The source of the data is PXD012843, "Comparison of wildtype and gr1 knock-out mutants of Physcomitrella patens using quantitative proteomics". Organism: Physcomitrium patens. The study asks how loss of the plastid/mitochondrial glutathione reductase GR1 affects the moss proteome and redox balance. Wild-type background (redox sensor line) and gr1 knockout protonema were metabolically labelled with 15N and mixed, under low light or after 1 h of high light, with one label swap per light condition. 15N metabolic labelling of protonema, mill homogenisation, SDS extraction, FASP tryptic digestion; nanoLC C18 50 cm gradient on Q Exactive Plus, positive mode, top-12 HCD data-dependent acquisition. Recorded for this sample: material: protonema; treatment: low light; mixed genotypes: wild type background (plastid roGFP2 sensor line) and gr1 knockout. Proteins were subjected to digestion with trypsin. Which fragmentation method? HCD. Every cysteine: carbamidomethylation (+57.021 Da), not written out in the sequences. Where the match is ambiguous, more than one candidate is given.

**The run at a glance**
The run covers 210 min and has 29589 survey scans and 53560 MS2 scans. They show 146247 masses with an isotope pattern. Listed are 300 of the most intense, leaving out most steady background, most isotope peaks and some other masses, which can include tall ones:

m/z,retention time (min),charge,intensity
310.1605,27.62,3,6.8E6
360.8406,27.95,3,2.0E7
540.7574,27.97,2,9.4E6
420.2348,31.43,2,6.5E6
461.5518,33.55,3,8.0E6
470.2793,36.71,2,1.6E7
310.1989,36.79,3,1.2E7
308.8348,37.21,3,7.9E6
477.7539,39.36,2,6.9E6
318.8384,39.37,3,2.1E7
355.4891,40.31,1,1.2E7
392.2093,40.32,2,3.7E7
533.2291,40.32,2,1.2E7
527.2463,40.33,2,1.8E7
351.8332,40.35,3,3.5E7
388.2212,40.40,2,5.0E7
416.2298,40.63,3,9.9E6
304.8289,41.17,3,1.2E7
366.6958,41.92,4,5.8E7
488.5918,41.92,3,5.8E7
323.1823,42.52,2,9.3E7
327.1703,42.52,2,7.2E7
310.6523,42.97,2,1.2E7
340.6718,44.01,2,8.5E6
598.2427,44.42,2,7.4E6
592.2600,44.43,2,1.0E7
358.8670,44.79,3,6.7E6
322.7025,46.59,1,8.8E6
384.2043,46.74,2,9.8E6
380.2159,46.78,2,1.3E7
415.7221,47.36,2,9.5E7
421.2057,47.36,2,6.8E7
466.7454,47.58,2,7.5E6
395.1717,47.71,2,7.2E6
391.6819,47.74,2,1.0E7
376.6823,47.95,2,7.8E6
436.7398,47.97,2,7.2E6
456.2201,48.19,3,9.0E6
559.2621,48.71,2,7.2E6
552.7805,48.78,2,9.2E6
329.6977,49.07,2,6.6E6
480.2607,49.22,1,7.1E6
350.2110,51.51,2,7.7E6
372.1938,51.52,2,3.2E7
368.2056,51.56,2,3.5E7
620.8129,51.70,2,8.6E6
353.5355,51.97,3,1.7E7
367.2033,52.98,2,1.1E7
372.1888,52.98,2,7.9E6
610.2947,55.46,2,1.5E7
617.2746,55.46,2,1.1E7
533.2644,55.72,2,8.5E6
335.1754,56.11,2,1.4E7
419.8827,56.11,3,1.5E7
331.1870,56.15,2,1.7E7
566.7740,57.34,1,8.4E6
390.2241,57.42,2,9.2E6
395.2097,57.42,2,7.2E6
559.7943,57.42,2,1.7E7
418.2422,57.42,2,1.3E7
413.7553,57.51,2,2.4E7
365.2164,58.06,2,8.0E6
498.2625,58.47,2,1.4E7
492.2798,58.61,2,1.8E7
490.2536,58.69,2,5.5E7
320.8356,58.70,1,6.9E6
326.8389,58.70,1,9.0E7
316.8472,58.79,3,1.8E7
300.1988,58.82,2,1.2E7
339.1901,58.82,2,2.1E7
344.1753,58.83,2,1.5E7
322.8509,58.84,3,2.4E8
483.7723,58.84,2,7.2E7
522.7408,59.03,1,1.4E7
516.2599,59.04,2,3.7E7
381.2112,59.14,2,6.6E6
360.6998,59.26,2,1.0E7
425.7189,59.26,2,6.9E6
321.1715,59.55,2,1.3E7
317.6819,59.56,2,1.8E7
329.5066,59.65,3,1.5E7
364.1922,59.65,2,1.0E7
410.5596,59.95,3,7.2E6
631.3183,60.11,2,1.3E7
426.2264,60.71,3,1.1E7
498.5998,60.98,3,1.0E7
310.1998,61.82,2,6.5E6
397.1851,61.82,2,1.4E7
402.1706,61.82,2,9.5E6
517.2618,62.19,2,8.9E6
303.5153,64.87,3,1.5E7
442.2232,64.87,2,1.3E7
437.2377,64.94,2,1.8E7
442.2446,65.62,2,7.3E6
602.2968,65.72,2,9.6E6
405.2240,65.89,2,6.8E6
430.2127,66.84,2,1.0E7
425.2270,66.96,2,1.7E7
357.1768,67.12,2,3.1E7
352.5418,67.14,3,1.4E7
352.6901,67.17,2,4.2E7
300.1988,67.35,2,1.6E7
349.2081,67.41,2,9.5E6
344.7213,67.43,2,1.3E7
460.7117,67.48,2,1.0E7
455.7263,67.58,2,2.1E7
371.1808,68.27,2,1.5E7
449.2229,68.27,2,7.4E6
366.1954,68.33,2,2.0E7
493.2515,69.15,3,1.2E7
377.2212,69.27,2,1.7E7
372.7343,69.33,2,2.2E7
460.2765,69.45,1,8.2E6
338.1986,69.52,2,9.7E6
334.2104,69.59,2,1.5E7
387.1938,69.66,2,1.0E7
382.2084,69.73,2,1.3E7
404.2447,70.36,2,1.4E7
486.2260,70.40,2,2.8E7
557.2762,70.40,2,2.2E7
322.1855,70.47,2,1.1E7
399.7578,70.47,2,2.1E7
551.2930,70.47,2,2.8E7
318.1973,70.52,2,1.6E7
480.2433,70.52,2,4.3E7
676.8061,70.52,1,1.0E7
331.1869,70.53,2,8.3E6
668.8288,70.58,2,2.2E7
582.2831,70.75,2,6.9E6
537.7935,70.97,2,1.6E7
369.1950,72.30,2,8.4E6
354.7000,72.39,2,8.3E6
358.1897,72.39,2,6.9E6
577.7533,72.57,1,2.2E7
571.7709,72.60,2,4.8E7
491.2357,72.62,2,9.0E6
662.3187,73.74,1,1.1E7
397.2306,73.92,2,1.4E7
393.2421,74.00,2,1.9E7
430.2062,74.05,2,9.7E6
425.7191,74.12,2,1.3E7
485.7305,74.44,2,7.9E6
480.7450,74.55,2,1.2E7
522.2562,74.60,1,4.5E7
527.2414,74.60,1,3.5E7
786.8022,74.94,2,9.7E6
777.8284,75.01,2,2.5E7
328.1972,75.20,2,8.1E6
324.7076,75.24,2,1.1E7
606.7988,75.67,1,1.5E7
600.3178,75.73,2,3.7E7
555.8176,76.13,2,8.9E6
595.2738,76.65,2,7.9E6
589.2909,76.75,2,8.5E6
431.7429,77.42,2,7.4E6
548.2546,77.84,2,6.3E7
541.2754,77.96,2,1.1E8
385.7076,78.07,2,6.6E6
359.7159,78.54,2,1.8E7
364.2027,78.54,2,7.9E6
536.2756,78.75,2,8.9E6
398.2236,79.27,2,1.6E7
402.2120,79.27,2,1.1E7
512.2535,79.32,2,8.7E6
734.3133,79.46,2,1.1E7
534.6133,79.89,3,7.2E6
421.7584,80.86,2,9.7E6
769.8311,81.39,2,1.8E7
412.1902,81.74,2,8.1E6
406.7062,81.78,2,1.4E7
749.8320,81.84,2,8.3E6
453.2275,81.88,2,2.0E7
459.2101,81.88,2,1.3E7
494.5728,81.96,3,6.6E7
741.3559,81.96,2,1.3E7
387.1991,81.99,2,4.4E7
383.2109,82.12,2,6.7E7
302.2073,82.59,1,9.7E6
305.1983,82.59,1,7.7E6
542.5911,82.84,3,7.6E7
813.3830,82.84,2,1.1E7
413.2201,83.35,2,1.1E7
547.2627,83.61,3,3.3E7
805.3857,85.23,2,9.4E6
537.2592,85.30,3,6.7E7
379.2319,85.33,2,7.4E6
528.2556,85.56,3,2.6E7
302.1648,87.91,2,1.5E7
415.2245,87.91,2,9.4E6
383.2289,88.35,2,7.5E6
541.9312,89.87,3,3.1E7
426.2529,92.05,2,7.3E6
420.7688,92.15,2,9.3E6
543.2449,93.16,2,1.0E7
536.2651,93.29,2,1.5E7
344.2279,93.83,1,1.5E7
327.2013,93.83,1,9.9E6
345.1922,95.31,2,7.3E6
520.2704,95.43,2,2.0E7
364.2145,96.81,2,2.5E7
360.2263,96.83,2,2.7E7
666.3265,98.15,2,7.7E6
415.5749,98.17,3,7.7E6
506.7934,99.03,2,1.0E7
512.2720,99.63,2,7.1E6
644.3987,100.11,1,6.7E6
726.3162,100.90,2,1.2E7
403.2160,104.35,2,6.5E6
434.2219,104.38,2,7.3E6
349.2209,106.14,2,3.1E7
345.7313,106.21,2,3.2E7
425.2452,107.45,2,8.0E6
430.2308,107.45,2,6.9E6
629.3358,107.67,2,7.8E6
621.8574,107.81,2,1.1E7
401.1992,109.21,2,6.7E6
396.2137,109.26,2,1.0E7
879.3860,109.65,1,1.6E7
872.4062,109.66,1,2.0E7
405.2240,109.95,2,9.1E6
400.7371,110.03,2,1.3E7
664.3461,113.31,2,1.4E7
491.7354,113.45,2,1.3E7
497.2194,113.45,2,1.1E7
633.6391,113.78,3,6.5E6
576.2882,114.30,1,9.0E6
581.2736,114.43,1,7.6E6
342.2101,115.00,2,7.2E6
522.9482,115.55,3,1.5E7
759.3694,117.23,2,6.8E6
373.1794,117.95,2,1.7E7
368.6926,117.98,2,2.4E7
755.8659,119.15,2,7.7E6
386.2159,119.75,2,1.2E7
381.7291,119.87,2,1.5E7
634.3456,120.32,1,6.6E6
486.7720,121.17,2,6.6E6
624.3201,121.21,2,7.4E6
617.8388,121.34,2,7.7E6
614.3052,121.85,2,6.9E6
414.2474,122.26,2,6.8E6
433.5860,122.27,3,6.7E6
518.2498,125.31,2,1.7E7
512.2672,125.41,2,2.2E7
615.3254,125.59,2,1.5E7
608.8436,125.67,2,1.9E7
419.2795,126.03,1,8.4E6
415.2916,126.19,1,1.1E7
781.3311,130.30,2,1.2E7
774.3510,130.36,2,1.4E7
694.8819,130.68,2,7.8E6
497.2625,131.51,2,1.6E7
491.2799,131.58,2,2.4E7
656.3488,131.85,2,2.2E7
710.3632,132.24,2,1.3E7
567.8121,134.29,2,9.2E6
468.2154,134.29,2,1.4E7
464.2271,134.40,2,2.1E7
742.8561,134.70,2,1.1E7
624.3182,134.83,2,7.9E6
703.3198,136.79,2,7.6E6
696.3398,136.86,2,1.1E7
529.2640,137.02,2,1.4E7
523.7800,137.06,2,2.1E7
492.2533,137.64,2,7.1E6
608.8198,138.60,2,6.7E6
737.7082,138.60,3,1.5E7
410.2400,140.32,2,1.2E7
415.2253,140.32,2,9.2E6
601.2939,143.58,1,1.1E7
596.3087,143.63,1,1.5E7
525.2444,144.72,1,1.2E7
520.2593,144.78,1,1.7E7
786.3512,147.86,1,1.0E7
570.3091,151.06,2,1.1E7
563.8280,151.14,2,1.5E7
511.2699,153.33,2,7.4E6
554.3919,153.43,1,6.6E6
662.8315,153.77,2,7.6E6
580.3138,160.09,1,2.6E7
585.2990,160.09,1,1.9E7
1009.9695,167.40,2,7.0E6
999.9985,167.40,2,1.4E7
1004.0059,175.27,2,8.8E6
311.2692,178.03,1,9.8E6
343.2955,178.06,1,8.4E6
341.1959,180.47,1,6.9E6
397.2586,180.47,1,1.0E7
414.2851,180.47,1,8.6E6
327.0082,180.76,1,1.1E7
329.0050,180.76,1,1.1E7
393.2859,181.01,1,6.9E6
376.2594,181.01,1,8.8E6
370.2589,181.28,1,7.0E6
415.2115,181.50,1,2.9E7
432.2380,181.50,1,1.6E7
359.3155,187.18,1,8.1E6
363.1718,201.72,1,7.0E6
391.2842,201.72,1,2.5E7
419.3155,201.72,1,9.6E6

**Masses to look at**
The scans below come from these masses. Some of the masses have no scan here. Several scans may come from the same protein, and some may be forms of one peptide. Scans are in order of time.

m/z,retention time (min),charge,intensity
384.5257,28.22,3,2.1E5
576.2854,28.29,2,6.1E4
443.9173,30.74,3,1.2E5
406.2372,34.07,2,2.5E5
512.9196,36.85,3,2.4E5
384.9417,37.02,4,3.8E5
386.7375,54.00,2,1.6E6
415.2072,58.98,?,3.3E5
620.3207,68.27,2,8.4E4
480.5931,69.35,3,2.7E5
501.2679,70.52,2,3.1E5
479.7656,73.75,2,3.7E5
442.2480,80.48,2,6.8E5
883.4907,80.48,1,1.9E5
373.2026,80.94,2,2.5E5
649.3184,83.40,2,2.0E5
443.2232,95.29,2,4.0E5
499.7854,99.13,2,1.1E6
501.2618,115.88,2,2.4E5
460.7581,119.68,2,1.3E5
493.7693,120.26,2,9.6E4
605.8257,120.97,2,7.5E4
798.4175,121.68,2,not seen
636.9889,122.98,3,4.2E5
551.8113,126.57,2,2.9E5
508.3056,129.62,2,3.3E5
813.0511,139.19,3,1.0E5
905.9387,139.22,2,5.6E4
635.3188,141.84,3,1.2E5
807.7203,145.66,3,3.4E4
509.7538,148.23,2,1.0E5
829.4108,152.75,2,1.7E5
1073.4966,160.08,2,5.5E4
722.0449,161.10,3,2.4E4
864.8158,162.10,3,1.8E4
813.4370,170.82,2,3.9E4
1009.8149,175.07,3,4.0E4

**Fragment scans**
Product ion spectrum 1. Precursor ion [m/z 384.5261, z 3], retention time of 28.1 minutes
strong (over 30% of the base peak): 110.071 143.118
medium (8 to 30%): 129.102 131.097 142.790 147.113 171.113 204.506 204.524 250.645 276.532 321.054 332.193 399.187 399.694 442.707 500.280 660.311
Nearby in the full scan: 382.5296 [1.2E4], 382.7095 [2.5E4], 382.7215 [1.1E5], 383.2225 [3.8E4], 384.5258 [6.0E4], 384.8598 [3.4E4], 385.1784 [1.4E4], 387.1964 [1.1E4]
Fragment assignments: 147.113 y1 +K, 332.193 y3 +GQ, 500.280 y5 +PA, 250.645 y5(2+), 660.311 y6 +C, 399.187 y7(2+) +H, 442.707 y8(2+) +S, 171.113 b2 +GI, 129.102 y1-18, 143.118 a2, 110.071 immonium H
Suggested sequence: GIPSHCPAGQK
Match probability: 99%

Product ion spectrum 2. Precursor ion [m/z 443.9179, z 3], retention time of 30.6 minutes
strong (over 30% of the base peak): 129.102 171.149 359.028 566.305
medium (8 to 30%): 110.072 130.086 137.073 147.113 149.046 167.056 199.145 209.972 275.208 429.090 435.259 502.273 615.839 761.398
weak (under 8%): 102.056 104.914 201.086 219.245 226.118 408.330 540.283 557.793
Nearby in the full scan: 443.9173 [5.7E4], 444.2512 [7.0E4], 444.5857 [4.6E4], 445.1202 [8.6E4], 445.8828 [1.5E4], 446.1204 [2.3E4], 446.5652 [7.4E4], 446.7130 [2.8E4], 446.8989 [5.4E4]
Fragment assignments: 147.113 y1 +K, 275.208 y2 +K, 761.398 y6, 502.273 y8(2+) +NK, 566.305 y10(2+) +GA, 615.839 y11(2+) +V, 199.145 b2 +VV, 129.102 y1-18, 130.086 y1-17, 557.793 y10-17(2+), 171.149 a2, 102.056 immonium E
Suggested sequence: VVGANKDELEKK
Match probability: 99%

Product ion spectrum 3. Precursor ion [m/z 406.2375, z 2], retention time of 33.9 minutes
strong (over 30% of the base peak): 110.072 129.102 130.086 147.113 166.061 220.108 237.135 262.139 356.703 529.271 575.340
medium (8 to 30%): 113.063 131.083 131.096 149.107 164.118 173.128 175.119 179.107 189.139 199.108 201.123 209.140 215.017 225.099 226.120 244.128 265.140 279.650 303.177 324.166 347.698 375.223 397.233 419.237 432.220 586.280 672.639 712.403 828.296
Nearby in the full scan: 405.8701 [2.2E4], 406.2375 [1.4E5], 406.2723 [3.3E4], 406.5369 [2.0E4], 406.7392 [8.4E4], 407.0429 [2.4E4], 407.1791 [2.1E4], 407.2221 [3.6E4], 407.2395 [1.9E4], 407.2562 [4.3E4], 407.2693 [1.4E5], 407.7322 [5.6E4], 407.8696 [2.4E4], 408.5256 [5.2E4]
Fragment assignments: 147.113 y1 +K, 262.139 y2 +D, 375.223 y3 +I, 575.340 y5 +SI, 712.403 y6 +H, 356.703 y6(2+), 237.135 b2 +VH, 324.166 b3 +S, 129.102 y1-18, 130.086 y1-17, 244.128 y2-18, 347.698 y6-18(2+), 419.237 b4-18, 209.140 a2, 397.233 parent-18(2+), 173.128 int(SI-28), 201.123 int(SI), 225.099 int(HS), 110.072 immonium H
Suggested sequence: VHSIIDK
Match probability: 99%

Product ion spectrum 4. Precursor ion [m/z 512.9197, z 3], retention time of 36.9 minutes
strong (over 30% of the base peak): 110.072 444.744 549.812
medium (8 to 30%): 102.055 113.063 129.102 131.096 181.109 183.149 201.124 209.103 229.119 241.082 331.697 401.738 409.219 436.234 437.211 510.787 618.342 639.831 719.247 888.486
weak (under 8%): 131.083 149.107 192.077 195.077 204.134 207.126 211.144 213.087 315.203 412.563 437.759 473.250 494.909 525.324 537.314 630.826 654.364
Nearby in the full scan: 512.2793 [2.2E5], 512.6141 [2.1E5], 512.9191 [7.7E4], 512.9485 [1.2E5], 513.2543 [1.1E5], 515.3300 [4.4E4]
Fragment assignments: 204.134 y2 +GK, 537.314 y5 +PHV, 401.738 y7(2+) +HK, 510.787 y9(2+) +FA, 639.831 y11(2+) +EE, 129.102 y1-18, 630.826 y11-18(2+), 241.082 b2-18, 102.055 a1, 110.072 immonium H
Suggested sequence: EEEEFAHKPHVGK
Match probability: 90%

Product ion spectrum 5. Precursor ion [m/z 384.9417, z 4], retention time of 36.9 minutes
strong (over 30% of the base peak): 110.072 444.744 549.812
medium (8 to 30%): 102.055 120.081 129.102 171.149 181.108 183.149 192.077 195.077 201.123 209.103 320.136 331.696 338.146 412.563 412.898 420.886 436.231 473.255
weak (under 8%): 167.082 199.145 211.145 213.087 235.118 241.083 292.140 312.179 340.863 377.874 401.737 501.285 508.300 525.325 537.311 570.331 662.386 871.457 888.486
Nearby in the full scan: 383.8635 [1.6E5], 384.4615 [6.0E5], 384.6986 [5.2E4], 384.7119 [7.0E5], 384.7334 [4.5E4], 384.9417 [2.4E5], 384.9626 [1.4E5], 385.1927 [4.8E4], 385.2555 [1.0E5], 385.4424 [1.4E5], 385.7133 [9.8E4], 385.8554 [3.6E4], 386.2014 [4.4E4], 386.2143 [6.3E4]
Fragment assignments: 537.311 y5, 401.737 y7(2+) +HK, 340.863 y9(3+) +FA, 129.102 y1-18, 241.083 b2-18, 102.055 a1, 110.072 immonium H, 120.081 immonium F
Suggested sequence: EEEEFAHKPHVGK
Match probability: 90%

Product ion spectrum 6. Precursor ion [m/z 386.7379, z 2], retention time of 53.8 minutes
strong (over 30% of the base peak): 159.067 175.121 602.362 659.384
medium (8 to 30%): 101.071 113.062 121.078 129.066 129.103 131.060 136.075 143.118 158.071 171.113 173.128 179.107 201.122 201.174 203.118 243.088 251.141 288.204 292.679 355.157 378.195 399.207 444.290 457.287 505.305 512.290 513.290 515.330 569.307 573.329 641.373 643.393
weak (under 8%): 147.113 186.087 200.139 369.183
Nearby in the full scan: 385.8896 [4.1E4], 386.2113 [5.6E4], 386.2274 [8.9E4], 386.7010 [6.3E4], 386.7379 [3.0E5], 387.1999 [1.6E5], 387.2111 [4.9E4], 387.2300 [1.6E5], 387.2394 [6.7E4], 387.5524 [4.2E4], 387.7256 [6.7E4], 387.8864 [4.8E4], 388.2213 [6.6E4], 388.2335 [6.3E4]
Fragment assignments: 175.121 y1 +R, 288.204 y2 +I, 444.290 y4 +GV, 515.330 y5 +A, 602.362 y6 +S, 659.384 y7 +G, 171.113 b2 +IG, 292.679 y6-18(2+), 641.373 y7-18, 143.118 a2, 101.071 int(AG-28), 129.066 int(AG)
Suggested sequence: IGSAGVIR
Match probability: 99%

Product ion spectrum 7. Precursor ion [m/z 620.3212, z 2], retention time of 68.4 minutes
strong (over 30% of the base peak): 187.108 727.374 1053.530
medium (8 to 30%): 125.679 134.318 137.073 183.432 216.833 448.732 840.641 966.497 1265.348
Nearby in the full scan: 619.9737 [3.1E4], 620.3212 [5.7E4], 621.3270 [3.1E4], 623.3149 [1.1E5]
Fragment assignments: 187.108 y2 +PA, 727.374 b7, 966.497 b10 +PAA, 1053.530 b11 +S
Suggested sequence: ASLRPSDPAASPA
Match probability: 90%

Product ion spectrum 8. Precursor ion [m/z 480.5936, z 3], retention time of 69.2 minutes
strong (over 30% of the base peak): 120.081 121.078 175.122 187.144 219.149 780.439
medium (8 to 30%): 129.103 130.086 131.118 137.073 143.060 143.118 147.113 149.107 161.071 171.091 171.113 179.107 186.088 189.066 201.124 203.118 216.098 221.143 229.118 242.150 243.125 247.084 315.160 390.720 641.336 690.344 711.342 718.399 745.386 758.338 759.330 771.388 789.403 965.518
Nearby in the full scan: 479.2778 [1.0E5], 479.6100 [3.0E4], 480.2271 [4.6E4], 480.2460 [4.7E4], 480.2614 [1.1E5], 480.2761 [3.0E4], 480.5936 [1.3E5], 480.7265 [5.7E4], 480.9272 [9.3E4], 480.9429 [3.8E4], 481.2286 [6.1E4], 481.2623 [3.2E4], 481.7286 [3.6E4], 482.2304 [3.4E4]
Fragment assignments: 147.113 y1 +K, 780.439 y7, 390.720 y7(2+), 965.518 y9 +AN, 129.103 y1-18, 130.086 y1-17, 219.149 a2, 120.081 immonium F
Suggested sequence: FVEVANPGPRPEK
Match probability: 70%
Could also be: something unlisted (30%)

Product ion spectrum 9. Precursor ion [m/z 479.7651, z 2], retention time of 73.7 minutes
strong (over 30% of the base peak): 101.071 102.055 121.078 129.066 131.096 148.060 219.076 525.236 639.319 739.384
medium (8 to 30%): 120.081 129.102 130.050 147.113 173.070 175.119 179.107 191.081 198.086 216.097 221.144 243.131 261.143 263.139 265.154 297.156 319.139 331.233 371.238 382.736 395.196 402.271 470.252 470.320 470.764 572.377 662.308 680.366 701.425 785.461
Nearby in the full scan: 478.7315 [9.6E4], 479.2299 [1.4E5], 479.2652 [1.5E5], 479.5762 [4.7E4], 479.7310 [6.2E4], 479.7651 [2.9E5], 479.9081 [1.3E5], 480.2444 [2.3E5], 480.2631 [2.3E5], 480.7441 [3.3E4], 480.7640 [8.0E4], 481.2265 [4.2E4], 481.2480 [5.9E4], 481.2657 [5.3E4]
Fragment assignments: 147.113 y1 +K, 331.233 y3 +AI, 402.271 y4 +A, 572.377 y6 +AV, 701.425 y7 +E, 129.066 b2 +GA, 129.102 y1-18, 101.071 a2, 102.055 immonium E
Suggested sequence: GAEEAVAAIK
Match probability: 99%

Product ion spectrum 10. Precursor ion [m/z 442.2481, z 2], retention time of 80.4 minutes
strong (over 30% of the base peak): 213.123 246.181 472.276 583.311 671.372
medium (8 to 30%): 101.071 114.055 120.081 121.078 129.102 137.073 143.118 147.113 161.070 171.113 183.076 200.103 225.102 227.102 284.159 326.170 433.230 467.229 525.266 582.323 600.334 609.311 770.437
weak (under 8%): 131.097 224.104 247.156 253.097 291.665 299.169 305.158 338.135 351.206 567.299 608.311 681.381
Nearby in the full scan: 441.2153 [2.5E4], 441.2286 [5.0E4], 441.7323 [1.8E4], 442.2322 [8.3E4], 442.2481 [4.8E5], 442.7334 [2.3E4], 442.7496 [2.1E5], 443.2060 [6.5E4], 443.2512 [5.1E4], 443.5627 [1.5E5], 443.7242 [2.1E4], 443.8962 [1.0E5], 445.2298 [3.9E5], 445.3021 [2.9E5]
Fragment assignments: 147.113 y1 +K, 246.181 y2 +V, 472.276 y4 +PE, 600.334 y5 +Q, 671.372 y6 +A, 770.437 y7 +V, 114.055 b1 +[Acetyl]-A, 213.123 b2 +V, 284.159 b3 +A, 129.102 y1-18, 582.323 y5-18, 583.311 y5-17, 291.665 y5-18(2+), 143.118 int(VA-28), 171.113 int(VA), 200.103 int(AQ), 227.102 int(PE), 299.169 int(VAQ), 326.170 int(PEV), 101.071 immonium Q
Suggested sequence: [Acetyl]-AVAQPEVK
Match probability: 99%

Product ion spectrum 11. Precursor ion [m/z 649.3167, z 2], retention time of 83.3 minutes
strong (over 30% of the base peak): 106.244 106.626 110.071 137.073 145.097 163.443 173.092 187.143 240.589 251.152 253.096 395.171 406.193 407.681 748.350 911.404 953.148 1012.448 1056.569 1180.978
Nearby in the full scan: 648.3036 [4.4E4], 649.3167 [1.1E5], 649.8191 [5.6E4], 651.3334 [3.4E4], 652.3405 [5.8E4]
Fragment assignments: 406.193 y4, 748.350 y7 +IDN, 911.404 y8 +Y, 1012.448 y9 +T, 173.092 b2 +TA, 145.097 a2
Suggested sequence: TAITYIDNSDGK
Match probability: 90%

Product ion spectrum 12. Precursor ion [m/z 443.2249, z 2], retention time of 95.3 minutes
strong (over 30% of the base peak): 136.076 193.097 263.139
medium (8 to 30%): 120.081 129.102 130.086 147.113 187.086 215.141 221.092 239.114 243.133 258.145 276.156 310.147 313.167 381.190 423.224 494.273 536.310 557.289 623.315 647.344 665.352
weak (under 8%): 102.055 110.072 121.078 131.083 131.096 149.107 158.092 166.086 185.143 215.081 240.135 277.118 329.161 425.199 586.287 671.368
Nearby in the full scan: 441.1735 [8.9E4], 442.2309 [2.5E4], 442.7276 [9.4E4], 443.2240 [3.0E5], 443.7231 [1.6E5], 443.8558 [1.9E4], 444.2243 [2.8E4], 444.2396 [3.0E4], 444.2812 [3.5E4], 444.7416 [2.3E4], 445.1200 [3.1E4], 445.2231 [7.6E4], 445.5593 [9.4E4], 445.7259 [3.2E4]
Fragment assignments: 166.086 y1 +F, 263.139 y2 +P, 647.344 y6, 239.114 b2 +TH, 310.147 b3 +A, 381.190 b4 +A, 494.273 b5 +I, 623.315 b6 +E, 102.055 immonium E, 110.072 immonium H, 120.081 immonium F
Suggested sequence: THAAIEPF
Match probability: 99%

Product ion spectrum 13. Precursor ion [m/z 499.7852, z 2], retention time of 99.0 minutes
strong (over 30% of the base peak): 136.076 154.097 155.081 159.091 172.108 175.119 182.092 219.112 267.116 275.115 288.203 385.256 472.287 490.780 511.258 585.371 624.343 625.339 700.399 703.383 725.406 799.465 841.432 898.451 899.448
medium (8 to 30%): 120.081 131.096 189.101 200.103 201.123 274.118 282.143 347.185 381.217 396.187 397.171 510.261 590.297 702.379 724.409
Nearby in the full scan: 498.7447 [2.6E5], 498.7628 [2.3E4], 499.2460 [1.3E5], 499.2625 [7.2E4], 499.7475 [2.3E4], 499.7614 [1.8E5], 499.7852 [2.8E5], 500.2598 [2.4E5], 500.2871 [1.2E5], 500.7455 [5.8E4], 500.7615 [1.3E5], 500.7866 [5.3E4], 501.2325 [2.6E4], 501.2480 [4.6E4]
Fragment assignments: 175.119 y1 +R, 288.203 y2 +L, 385.256 y3 +P, 472.287 y4 +S, 585.371 y5 +I, 700.399 y6 +D, 799.465 y7 +V, 200.103 b2 +QA, 182.092 b2-18, 282.143 b3-17, 396.187 b4-18, 397.171 b4-17, 510.261 b5-17, 172.108 a2, 490.780 parent-18(2+), 201.123 int(IS)
Suggested sequence: QAVDISPLR
Match probability: 99%

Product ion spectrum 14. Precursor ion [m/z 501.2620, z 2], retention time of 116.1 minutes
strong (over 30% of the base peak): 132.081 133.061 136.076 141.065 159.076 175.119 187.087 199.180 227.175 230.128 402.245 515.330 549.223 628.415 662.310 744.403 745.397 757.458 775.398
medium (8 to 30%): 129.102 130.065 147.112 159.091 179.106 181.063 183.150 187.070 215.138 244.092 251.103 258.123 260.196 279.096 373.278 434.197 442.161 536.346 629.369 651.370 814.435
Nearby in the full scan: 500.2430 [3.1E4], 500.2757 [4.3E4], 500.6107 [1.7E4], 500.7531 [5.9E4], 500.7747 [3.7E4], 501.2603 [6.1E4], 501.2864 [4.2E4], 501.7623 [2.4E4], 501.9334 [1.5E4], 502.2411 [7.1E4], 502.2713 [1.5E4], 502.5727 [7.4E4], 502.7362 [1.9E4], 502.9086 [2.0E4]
Fragment assignments: 175.119 y1 +R, 402.245 y3 +IN, 515.330 y4 +L, 629.369 y5 +N, 744.403 y6 +D, 258.123 b2 +AW, 230.128 a2, 159.091 immonium W
Suggested sequence: AWDNLINR
Match probability: 90%
Apparently also in the isolation window: LLIIDDSGR (2+, m/z 501.28): 227.175 b2, 434.197 y4, 549.223 y5, 662.310 y6, 775.398 y7

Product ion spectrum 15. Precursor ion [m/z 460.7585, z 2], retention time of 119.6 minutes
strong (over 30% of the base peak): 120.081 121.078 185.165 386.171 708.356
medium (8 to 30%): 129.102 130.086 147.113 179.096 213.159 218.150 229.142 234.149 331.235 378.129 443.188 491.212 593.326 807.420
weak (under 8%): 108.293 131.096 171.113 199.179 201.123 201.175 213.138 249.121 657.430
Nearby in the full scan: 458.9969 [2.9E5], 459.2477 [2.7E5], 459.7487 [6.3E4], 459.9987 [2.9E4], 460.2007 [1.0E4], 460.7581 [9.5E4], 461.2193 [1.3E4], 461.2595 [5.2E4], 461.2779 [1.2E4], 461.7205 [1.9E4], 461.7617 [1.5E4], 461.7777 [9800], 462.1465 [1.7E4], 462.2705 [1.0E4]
Fragment assignments: 147.113 y1 +K, 218.150 y2 +A, 331.235 y3 +L, 593.326 y5 +DF, 708.356 y6 +D, 807.420 y7 +V, 213.159 b2 +LV, 129.102 y1-18, 130.086 y1-17, 201.123 y2-17, 185.165 a2, 378.129 int(DDF), 491.212 int(DDFL), 120.081 immonium F
Suggested sequence: LVDDFLAK
Match probability: 99%

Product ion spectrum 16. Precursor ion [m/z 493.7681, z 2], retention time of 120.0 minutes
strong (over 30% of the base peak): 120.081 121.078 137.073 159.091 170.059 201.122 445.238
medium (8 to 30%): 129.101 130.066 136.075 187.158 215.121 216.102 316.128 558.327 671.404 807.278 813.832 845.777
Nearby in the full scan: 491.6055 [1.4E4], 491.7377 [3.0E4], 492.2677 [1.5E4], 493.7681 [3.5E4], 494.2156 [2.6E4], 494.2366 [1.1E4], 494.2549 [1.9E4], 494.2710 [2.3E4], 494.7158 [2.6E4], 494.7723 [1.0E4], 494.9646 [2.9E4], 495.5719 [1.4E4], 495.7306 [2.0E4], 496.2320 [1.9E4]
Fragment assignments: 445.238 y5, 558.327 y6 +L, 671.404 y7 +I, 316.128 b2 +WE, 129.101 y1-18, 159.091 immonium W
Suggested sequence: WEILPSGGK
Match probability: 90%

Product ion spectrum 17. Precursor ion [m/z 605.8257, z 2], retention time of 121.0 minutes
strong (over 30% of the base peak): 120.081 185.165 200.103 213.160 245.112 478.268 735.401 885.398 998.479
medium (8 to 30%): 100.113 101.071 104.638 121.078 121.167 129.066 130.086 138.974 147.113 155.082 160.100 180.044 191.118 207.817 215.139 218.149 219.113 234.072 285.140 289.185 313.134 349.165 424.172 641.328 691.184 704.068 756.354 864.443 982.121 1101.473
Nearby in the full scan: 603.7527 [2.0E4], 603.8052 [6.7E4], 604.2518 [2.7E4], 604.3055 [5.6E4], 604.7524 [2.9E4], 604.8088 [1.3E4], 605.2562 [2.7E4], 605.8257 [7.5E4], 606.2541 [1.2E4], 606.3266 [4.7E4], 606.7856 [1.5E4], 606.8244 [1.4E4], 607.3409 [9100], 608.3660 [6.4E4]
Fragment assignments: 147.113 y1 +K, 218.149 y2 +A, 478.268 y4 +PY, 641.328 y5 +Y, 756.354 y6 +D, 885.398 y7 +E, 998.479 y8 +I, 213.160 b2 +LV, 130.086 y1-17, 185.165 a2
Suggested sequence: LVIEDYPYAK
Match probability: 90%

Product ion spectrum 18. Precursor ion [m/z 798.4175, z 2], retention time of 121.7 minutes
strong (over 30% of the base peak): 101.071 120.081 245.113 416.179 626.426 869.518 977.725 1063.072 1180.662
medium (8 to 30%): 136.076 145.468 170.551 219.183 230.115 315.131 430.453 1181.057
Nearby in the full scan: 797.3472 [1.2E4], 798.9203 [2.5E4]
Fragment assignments: 626.426 y6, 869.518 y8 +QD, 1180.662 y11 +PDV, 315.131 b3 +ADQ, 416.179 b4 +T, 101.071 immonium Q
Suggested sequence: ADQTPDVQDPVVLAK
Match probability: 90%

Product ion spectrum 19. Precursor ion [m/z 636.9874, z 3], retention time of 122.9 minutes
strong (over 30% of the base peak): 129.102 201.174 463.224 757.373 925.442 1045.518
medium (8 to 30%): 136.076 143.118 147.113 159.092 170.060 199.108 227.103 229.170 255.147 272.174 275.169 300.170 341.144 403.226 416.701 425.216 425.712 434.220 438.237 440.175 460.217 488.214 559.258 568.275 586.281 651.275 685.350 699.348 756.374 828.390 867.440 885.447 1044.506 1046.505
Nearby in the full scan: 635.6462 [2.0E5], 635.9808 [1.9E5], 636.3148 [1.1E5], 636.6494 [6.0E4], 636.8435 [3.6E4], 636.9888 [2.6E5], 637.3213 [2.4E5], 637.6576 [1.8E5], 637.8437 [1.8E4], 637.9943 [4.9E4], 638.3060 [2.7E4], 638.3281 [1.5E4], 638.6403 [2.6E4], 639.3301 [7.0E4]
Fragment assignments: 147.113 y1 +K, 275.169 y2 +Q, 438.237 y3 +Y, 699.348 y5 +NF, 828.390 y6 +E, 925.442 y7 +P, 463.224 y7(2+), 300.170 b2 +WI, 885.447 b8, 129.102 y1-18, 568.275 y4-17, 867.440 b8-18, 434.220 b8-18(2+), 272.174 a2, 199.108 int(PE-28), 227.103 int(PE), 341.144 int(PEN), 488.214 int(PENF), 651.275 int(PENFY), 136.076 immonium Y, 159.092 immonium W
Suggested sequence: WIKPDGSTVPENFYQK
Match probability: 99%

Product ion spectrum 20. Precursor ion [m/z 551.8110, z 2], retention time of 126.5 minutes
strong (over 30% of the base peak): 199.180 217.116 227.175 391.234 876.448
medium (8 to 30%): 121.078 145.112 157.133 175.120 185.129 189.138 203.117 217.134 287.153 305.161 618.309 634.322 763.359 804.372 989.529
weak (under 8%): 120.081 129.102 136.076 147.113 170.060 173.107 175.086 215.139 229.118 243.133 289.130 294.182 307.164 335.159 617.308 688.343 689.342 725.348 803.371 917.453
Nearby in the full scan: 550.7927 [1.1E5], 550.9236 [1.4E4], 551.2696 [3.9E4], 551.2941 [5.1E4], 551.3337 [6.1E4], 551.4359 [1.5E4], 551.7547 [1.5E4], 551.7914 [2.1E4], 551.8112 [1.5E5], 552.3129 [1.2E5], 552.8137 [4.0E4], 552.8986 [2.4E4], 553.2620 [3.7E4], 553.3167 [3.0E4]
Fragment assignments: 147.113 y1 +K, 294.182 y2 +F, 391.234 y3 +P, 634.322 y5 +NE, 763.359 y6 +E, 876.448 y7 +L, 989.529 y8 +I, 227.175 b2 +LI, 129.102 y1-18, 199.180 a2, 215.139 int(LE-28), 243.133 int(LE), 120.081 immonium F
Suggested sequence: LILENEPFK
Match probability: 99%

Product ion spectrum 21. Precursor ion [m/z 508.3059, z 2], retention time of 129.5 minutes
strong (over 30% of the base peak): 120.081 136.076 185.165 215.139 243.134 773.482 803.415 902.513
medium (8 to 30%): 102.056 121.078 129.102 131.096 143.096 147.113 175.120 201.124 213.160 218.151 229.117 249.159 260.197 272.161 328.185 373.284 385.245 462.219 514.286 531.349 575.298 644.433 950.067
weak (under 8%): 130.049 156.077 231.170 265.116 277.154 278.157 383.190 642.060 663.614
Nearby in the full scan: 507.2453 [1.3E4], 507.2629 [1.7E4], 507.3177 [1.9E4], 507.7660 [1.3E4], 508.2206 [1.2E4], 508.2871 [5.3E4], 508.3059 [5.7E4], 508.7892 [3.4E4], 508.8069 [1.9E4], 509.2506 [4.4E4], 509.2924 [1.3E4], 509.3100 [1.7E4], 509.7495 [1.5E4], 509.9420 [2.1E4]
Fragment assignments: 147.113 y1 +K, 260.197 y2 +I, 373.284 y3 +L, 531.349 y5 +SA, 644.433 y6 +I, 773.482 y7 +E, 902.513 y8 +E, 243.134 b2 +IE, 129.102 y1-18, 215.139 a2, 272.161 int(ISA), 385.245 int(ISAL), 102.056 immonium E
Suggested sequence: IEEISALIK
Match probability: 99%

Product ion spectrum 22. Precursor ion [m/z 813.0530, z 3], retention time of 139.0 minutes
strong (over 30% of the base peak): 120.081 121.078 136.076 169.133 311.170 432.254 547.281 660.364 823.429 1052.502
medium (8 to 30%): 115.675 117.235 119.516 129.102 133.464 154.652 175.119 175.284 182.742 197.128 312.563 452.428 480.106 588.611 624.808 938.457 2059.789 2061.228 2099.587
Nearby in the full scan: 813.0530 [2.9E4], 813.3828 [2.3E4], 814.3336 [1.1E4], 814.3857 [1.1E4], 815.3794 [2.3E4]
Fragment assignments: 175.119 y1 +R, 432.254 y4 +SAV, 547.281 y5 +D, 660.364 y6 +I, 823.429 y7 +Y, 938.457 y8 +D, 1052.502 y9 +N, 624.808 y11(2+) +PV, 169.133 int(PV-28), 197.128 int(PV), 311.170 int(PVN), 120.081 immonium F, 136.076 immonium Y
Suggested sequence: FKDGYM[Oxidation]ISSGSPVNDYIDSAVR
Match probability: 90%

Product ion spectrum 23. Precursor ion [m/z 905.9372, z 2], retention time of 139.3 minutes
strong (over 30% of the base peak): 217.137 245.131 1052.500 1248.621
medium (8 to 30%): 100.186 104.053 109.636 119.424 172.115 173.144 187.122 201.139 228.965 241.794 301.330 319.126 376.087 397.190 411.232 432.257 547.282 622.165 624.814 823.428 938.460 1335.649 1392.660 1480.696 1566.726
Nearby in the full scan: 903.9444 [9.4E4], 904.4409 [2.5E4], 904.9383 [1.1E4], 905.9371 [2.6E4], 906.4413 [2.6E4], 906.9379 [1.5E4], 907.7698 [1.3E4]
Relative to scan 22, this peptide measures about 626.28 Da lighter. Shared peaks include scan 22's y4, y5, y7, y8, y9 and y11(2+).
Fragment assignments: 432.257 y4, 547.282 y5 +D, 823.428 y7 +YI, 938.460 y8 +D, 1052.500 y9 +N, 1248.621 y11 +PV, 624.814 y11(2+), 1335.649 y12 +S, 1392.660 y13 +G, 1566.726 y15 +SS, 245.131 b2 +MI, 217.137 a2, 319.126 int(SSGS), 104.053 immonium M
Suggested sequence: MISSGSPVNDYIDSAVR
Match probability: 99%

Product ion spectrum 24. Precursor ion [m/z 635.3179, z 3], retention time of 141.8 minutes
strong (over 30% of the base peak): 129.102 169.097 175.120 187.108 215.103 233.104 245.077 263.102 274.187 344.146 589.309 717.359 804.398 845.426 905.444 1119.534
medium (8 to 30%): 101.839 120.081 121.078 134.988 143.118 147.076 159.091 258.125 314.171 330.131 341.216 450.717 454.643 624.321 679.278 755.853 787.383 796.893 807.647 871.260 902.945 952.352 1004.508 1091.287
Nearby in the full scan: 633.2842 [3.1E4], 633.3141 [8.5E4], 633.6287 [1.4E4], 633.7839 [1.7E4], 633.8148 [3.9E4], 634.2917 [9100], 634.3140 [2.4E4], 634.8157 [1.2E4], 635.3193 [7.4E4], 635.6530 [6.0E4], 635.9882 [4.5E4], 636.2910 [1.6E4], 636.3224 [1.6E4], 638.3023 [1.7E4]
Fragment assignments: 175.120 y1 +R, 274.187 y2 +V, 589.309 y4 +WE, 717.359 y5 +Q, 804.398 y6 +S, 905.444 y7 +T, 1004.508 y8 +V, 1119.534 y9 +D, 624.321 y10(2+) +K, 845.426 y14(2+), 902.945 y15(2+) +D, 215.103 b2 +VD, 314.171 b3 +V, 450.717 b8(2+), 787.383 y6-17, 187.108 a2, 245.077 int(DE), 330.131 int(DVD), 344.146 int(VDE), 159.091 immonium W
Suggested sequence: VDVDEVKDVTSQWEVR
Match probability: 99%

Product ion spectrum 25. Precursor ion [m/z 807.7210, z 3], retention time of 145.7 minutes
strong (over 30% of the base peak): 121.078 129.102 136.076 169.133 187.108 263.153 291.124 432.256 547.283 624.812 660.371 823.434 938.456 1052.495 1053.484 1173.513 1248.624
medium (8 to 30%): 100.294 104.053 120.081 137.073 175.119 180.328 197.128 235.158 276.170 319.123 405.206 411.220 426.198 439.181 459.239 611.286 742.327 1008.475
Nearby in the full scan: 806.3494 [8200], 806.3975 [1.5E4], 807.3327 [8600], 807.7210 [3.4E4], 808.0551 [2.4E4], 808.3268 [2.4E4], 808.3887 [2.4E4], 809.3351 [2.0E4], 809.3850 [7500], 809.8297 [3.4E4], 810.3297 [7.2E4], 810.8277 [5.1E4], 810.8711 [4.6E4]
Relative to scan 22, the neutral mass is about 16.00 Da lighter. Shared peaks include scan 22's y1, y4, y5, y6, y7, y8, y9 and y11(2+).
Fragment assignments: 175.119 y1 +R, 432.256 y4 +SAV, 547.283 y5 +D, 660.371 y6 +I, 823.434 y7 +Y, 938.456 y8 +D, 1052.495 y9 +N, 1248.624 y11 +PV, 624.812 y11(2+), 276.170 b2 +FK, 611.286 b5 +DGY, 742.327 b6 +M, 1173.513 b11, 169.133 int(PV-28), 197.128 int(PV), 319.123 int(SSGS), 426.198 int(PVND), 104.053 immonium M, 120.081 immonium F, 136.076 immonium Y
Suggested sequence: FKDGYMISSGSPVNDYIDSAVR
Match probability: 99%

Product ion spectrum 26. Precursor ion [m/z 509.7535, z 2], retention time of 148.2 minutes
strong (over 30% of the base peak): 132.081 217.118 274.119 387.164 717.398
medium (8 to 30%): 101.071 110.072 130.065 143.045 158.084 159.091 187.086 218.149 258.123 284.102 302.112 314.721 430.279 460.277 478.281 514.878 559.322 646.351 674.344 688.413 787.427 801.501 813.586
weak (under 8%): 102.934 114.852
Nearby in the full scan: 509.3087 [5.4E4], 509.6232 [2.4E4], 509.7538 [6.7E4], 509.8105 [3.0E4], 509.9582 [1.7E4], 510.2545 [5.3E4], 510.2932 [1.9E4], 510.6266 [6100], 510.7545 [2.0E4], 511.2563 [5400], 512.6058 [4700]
Fragment assignments: 218.149 y2 +AK, 460.277 y4 +EL, 646.351 y5 +W, 717.398 y6 +A, 302.112 b2 +DW, 284.102 b2-18, 274.119 a2, 387.164 int(AWE), 159.091 immonium W
Suggested sequence: DWAWELAK
Match probability: 98%

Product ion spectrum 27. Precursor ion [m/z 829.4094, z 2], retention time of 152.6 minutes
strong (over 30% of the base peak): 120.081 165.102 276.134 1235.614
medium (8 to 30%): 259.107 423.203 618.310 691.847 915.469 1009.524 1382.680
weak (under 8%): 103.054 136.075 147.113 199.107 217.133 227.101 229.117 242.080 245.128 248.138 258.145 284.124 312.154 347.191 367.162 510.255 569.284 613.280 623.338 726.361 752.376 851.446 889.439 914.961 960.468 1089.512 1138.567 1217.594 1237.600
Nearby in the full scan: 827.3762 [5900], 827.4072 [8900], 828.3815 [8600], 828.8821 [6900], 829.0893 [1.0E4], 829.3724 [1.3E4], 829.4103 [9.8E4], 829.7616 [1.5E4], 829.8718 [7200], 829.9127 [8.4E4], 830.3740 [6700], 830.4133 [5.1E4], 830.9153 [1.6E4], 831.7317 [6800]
Fragment assignments: 147.113 y1 +K, 347.191 y3 +AE, 510.255 y4 +Y, 623.338 y5 +L, 752.376 y6 +E, 851.446 y7 +V, 1009.524 y9 +GT, 1138.567 y10 +E, 1235.614 y11 +P, 618.310 y11(2+), 691.847 y12(2+) +F, 276.134 b2 +FQ, 423.203 b3 +F, 1382.680 b12, 258.145 y2-18, 1217.594 y11-18, 259.107 b2-17, 248.138 a2, 199.107 int(PE-28), 217.133 int(FP-28), 227.101 int(PE), 229.117 int(VE), 245.128 int(FP), 284.124 int(PEG), 613.280 int(PEGTVE), 120.081 immonium F, 136.075 immonium Y
Suggested sequence: FQFPEGTVELYAEK
Match probability: 99%

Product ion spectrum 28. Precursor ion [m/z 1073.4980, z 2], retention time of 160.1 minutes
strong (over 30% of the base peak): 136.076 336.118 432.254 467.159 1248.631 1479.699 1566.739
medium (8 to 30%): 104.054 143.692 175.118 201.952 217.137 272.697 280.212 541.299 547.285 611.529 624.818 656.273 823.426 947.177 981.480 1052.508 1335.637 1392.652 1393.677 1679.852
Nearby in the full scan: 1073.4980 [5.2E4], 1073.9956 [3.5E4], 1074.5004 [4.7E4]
Relative to scan 25, the neutral mass is about 275.16 Da lighter. Recurring here: that scan's y1, y4, y5, y7, y9, y11 and y11(2+). Shifted by that mass: that scan's b5 to 336.118 (b3 here), b6 to 467.159 (b4 here).
Fragment assignments: 175.118 y1 +R, 432.254 y4 +SAV, 547.285 y5 +D, 823.426 y7 +YI, 1052.508 y9 +ND, 1248.631 y11 +PV, 624.818 y11(2+), 1335.637 y12 +S, 1392.652 y13 +G, 1479.699 y14 +S, 1566.739 y15 +S, 1679.852 y16 +I, 336.118 b3 +DGY, 467.159 b4 +M, 104.054 immonium M, 136.076 immonium Y
Suggested sequence: DGYMISSGSPVNDYIDSAVR
Match probability: 99%

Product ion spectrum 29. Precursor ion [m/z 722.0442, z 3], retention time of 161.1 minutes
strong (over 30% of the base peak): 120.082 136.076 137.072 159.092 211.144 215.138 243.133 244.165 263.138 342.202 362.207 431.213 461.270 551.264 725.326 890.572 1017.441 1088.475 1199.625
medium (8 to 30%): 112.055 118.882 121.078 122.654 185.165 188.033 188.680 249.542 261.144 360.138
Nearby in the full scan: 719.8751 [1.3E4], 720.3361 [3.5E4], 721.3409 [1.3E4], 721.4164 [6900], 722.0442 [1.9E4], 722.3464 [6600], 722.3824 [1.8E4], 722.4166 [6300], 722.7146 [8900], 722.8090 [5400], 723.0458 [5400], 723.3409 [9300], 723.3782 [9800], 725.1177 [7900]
Fragment assignments: 551.264 y4, 725.326 y6 +SS, 1017.441 y8 +YE, 1088.475 y9 +A, 211.144 b2 +LP, 890.572 b8, 120.082 immonium F, 136.076 immonium Y, 159.092 immonium W
Suggested sequence: LPEKPLVLWAYESSPFCK
Match probability: 90%

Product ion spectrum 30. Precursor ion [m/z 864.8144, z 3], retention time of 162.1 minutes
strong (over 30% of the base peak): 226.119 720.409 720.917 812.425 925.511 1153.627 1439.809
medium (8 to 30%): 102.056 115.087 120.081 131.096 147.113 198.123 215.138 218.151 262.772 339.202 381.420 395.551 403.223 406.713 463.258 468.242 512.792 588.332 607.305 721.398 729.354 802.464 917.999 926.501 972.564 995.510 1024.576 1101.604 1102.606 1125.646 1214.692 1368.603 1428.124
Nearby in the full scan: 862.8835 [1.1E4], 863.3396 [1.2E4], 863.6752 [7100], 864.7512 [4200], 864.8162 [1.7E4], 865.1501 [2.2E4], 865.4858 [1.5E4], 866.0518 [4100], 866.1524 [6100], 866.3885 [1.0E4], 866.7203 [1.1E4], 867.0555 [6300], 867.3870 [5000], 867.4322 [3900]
Fragment assignments: 147.113 y1 +K, 218.151 y2 +A, 588.332 y6, 802.464 y8 +TI, 972.564 y10 +GL, 1101.604 y11 +E, 1214.692 y12 +L, 1439.809 y14 +PQ, 720.409 y14(2+), 812.425 b8, 406.713 b8(2+), 925.511 b9 +I, 463.258 b9(2+), 1024.576 b10 +V, 512.792 b10(2+), 1153.627 b11 +E, 198.123 int(PQ-28), 215.138 int(LT), 226.119 int(PQ), 339.202 int(PQL), 468.242 int(EPQL), 102.056 immonium E, 720.917 y14(2+) M+1, 1102.606 y11 M+1
Suggested sequence: RPSAVTAEIVEPQLEGLTIGEALAK
Match probability: 90%

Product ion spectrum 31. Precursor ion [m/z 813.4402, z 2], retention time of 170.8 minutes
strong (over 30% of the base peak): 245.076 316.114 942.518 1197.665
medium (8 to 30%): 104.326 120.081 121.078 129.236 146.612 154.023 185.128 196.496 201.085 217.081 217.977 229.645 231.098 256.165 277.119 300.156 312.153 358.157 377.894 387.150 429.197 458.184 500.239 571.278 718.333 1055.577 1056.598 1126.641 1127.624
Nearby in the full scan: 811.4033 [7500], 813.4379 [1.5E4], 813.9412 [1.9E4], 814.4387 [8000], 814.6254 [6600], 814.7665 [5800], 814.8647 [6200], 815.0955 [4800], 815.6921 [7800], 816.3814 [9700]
Fragment assignments: 942.518 y8, 1055.577 y9 +L, 1126.641 y10 +A, 1197.665 y11 +A, 245.076 b2 +DE, 316.114 b3 +A, 429.197 b4 +I, 500.239 b5 +A, 571.278 b6 +A, 217.081 a2, 185.128 int(AI), 201.085 int(EA), 256.165 int(AIA), 312.153 int(PVD)
Suggested sequence: DEAIAALPVDELIEK
Match probability: 90%

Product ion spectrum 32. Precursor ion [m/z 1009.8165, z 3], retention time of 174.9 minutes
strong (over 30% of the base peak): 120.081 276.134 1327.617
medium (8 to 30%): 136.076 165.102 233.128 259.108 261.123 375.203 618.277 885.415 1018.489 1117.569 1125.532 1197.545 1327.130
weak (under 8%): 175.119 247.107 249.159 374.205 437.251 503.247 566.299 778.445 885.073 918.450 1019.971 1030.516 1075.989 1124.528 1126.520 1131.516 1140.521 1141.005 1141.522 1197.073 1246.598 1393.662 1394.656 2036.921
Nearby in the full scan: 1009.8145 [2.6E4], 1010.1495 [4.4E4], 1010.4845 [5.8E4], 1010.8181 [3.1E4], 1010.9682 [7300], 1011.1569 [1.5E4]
Fragment assignments: 175.119 y1 +R, 437.251 y3 +YV, 566.299 y4 +E, 778.445 y6 +IV, 1030.516 y8 +HD, 1117.569 y9 +S, 1246.598 y10 +E, 1393.662 y11 +F, 1018.489 y18(2+), 1075.989 y19(2+) +D, 1140.521 y20(2+) +E, 1197.073 y21(2+) +L, 1327.130 y23(2+) +PY, 276.134 b2 +FQ, 375.203 b3 +V, 1131.516 y20-18(2+), 259.108 b2-17, 233.128 int(PY-28), 261.123 int(PY), 374.205 int(PYL), 503.247 int(PYLE), 618.277 int(PYLED), 120.081 immonium F, 136.076 immonium Y, 1394.656 y11 M+1
Suggested sequence: FQVPYLEDPNTGAAMFESHDIVEYVR
Match probability: 99%

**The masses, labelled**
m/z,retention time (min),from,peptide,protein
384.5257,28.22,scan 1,GIPSHCPAGQK,Phytocyanin domain-containing protein (A0A2K1KVZ2)
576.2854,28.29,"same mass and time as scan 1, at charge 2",GIPSHCPAGQK,Phytocyanin domain-containing protein (A0A2K1KVZ2)
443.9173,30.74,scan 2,VVGANKDELEKK,Thioredoxin domain-containing protein (A0A7I4D2L6)
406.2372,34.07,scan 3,VHSIIDK,a variant or close relative of Plasma membrane ATPase (A0A2K1JL92)
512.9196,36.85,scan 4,EEEEFAHKPHVGK,"30S ribosomal protein S3, chloroplastic (A9RVF7)"
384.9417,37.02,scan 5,EEEEFAHKPHVGK,"30S ribosomal protein S3, chloroplastic (A9RVF7)"
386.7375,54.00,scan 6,IGSAGVIR,Small ribosomal subunit protein uS7 domain-containing protein (A9RHY5)
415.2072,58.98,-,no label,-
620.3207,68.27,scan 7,ASLRPSDPAASPA,Trafficking protein particle complex subunit (A9STP5)
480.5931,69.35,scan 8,FVEVANPGPRPEK (uncertain),"GST N-terminal domain-containing protein (A0A2K1KUA5), if the peptide is right"
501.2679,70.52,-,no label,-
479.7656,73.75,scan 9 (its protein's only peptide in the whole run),GAEEAVAAIK,Uncharacterized protein (A0A2K1L326) (rests on one peptide)
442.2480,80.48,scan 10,[Acetyl]-AVAQPEVK,Small ribosomal subunit protein uS7 domain-containing protein (A9RHY5)
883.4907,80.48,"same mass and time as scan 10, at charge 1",[Acetyl]-AVAQPEVK,Small ribosomal subunit protein uS7 domain-containing protein (A9RHY5)
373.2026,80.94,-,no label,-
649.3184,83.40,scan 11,TAITYIDNSDGK,Plasma membrane ATPase (A0A2K1JL92)
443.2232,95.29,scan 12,THAAIEPF,Lipoxygenase-3 (A4ZFY8)
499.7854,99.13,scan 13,QAVDISPLR,Small ribosomal subunit protein uS7 domain-containing protein (A9RHY5)
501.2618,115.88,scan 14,AWDNLINR,Plasma membrane ATPase (A0A2K1JL92)
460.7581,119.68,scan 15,LVDDFLAK,Trafficking protein particle complex subunit (A9STP5)
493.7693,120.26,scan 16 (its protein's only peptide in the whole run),WEILPSGGK,Allyl alcohol dehydrogenase-like protein (A0A2K1JH62) (rests on one peptide)
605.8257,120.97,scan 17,LVIEDYPYAK,Lipoxygenase-3 (A4ZFY8)
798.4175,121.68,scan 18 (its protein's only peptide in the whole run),ADQTPDVQDPVVLAK,PCI domain-containing protein (A9RVN7) (rests on one peptide)
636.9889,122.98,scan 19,WIKPDGSTVPENFYQK,Phytocyanin domain-containing protein (A0A2K1KVZ2)
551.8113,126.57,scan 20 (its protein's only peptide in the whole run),LILENEPFK,CBS domain-containing protein (A0A2K1J8G0) (rests on one peptide)
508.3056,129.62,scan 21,IEEISALIK,Lipoxygenase-3 (A4ZFY8)
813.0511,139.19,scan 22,FKDGYM[Oxidation]ISSGSPVNDYIDSAVR,"30S ribosomal protein S3, chloroplastic (A9RVF7)"
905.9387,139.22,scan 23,MISSGSPVNDYIDSAVR,"30S ribosomal protein S3, chloroplastic (A9RVF7)"
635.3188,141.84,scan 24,VDVDEVKDVTSQWEVR,Thioredoxin domain-containing protein (A0A7I4D2L6)
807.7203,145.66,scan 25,FKDGYMISSGSPVNDYIDSAVR,"30S ribosomal protein S3, chloroplastic (A9RVF7)"
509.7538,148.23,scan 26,DWAWELAK,Lipoxygenase-3 (A4ZFY8)
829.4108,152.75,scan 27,FQFPEGTVELYAEK,"30S ribosomal protein S3, chloroplastic (A9RVF7)"
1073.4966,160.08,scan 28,DGYMISSGSPVNDYIDSAVR,"30S ribosomal protein S3, chloroplastic (A9RVF7)"
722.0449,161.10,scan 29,LPEKPLVLWAYESSPFCK,GST N-terminal domain-containing protein (A0A2K1KUA5)
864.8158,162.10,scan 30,RPSAVTAEIVEPQLEGLTIGEALAK,Lipoxygenase-3 (A4ZFY8)
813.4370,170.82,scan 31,DEAIAALPVDELIEK,Plasma membrane ATPase (A0A2K1JL92)
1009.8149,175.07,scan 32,FQVPYLEDPNTGAAMFESHDIVEYVR,GST N-terminal domain-containing protein (A0A2K1KUA5)

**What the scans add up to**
- Scans 1 and 19: 2 peptides of Phytocyanin domain-containing protein (LOC112279538, A0A2K1KVZ2). These scans cover residues 36-51 and 114-124 of its 165 residues.
- Scans 2 and 24: 2 peptides of Thioredoxin domain-containing protein (LOC112292720, A0A7I4D2L6). These scans cover residues 100-115 and 132-143 of its 154 residues.
- Scans 3, 11, 14 and 31: 4 peptides of Plasma membrane ATPase (LOC112290448, A0A2K1JL92) or of its close relatives.
- Scans 4, 5, 22, 23, 25, 27 and 28: 5 peptides of 30S ribosomal protein S3, chloroplastic (LOC112284237, A9RVF7). These scans cover residues 77-90, 152-173 and 215-227 of its 230 residues.
- Scans 6, 10 and 13: 3 peptides of Small ribosomal subunit protein uS7 domain-containing protein (LOC112286091, A9RHY5). These scans cover residues 2-9, 120-127 and 129-137 of its 196 residues.
- Scans 7 and 15: 2 peptides of Trafficking protein particle complex subunit (LOC112283479, A9STP5). These scans cover residues 3-15 and 60-67 of its 186 residues.
- Scans 12, 17, 21, 26 and 30: 5 peptides of Lipoxygenase-3 (A4ZFY8). These scans cover residues 463-487, 561-568, 588-595, 688-697 and 871-879 of its 920 residues.
- Scans 29 and 32: 2 peptides of GST N-terminal domain-containing protein (LOC112280458, A0A2K1KUA5). These scans cover residues 262-279 and 314-339 of its 347 residues. Scan 8 may belong here too.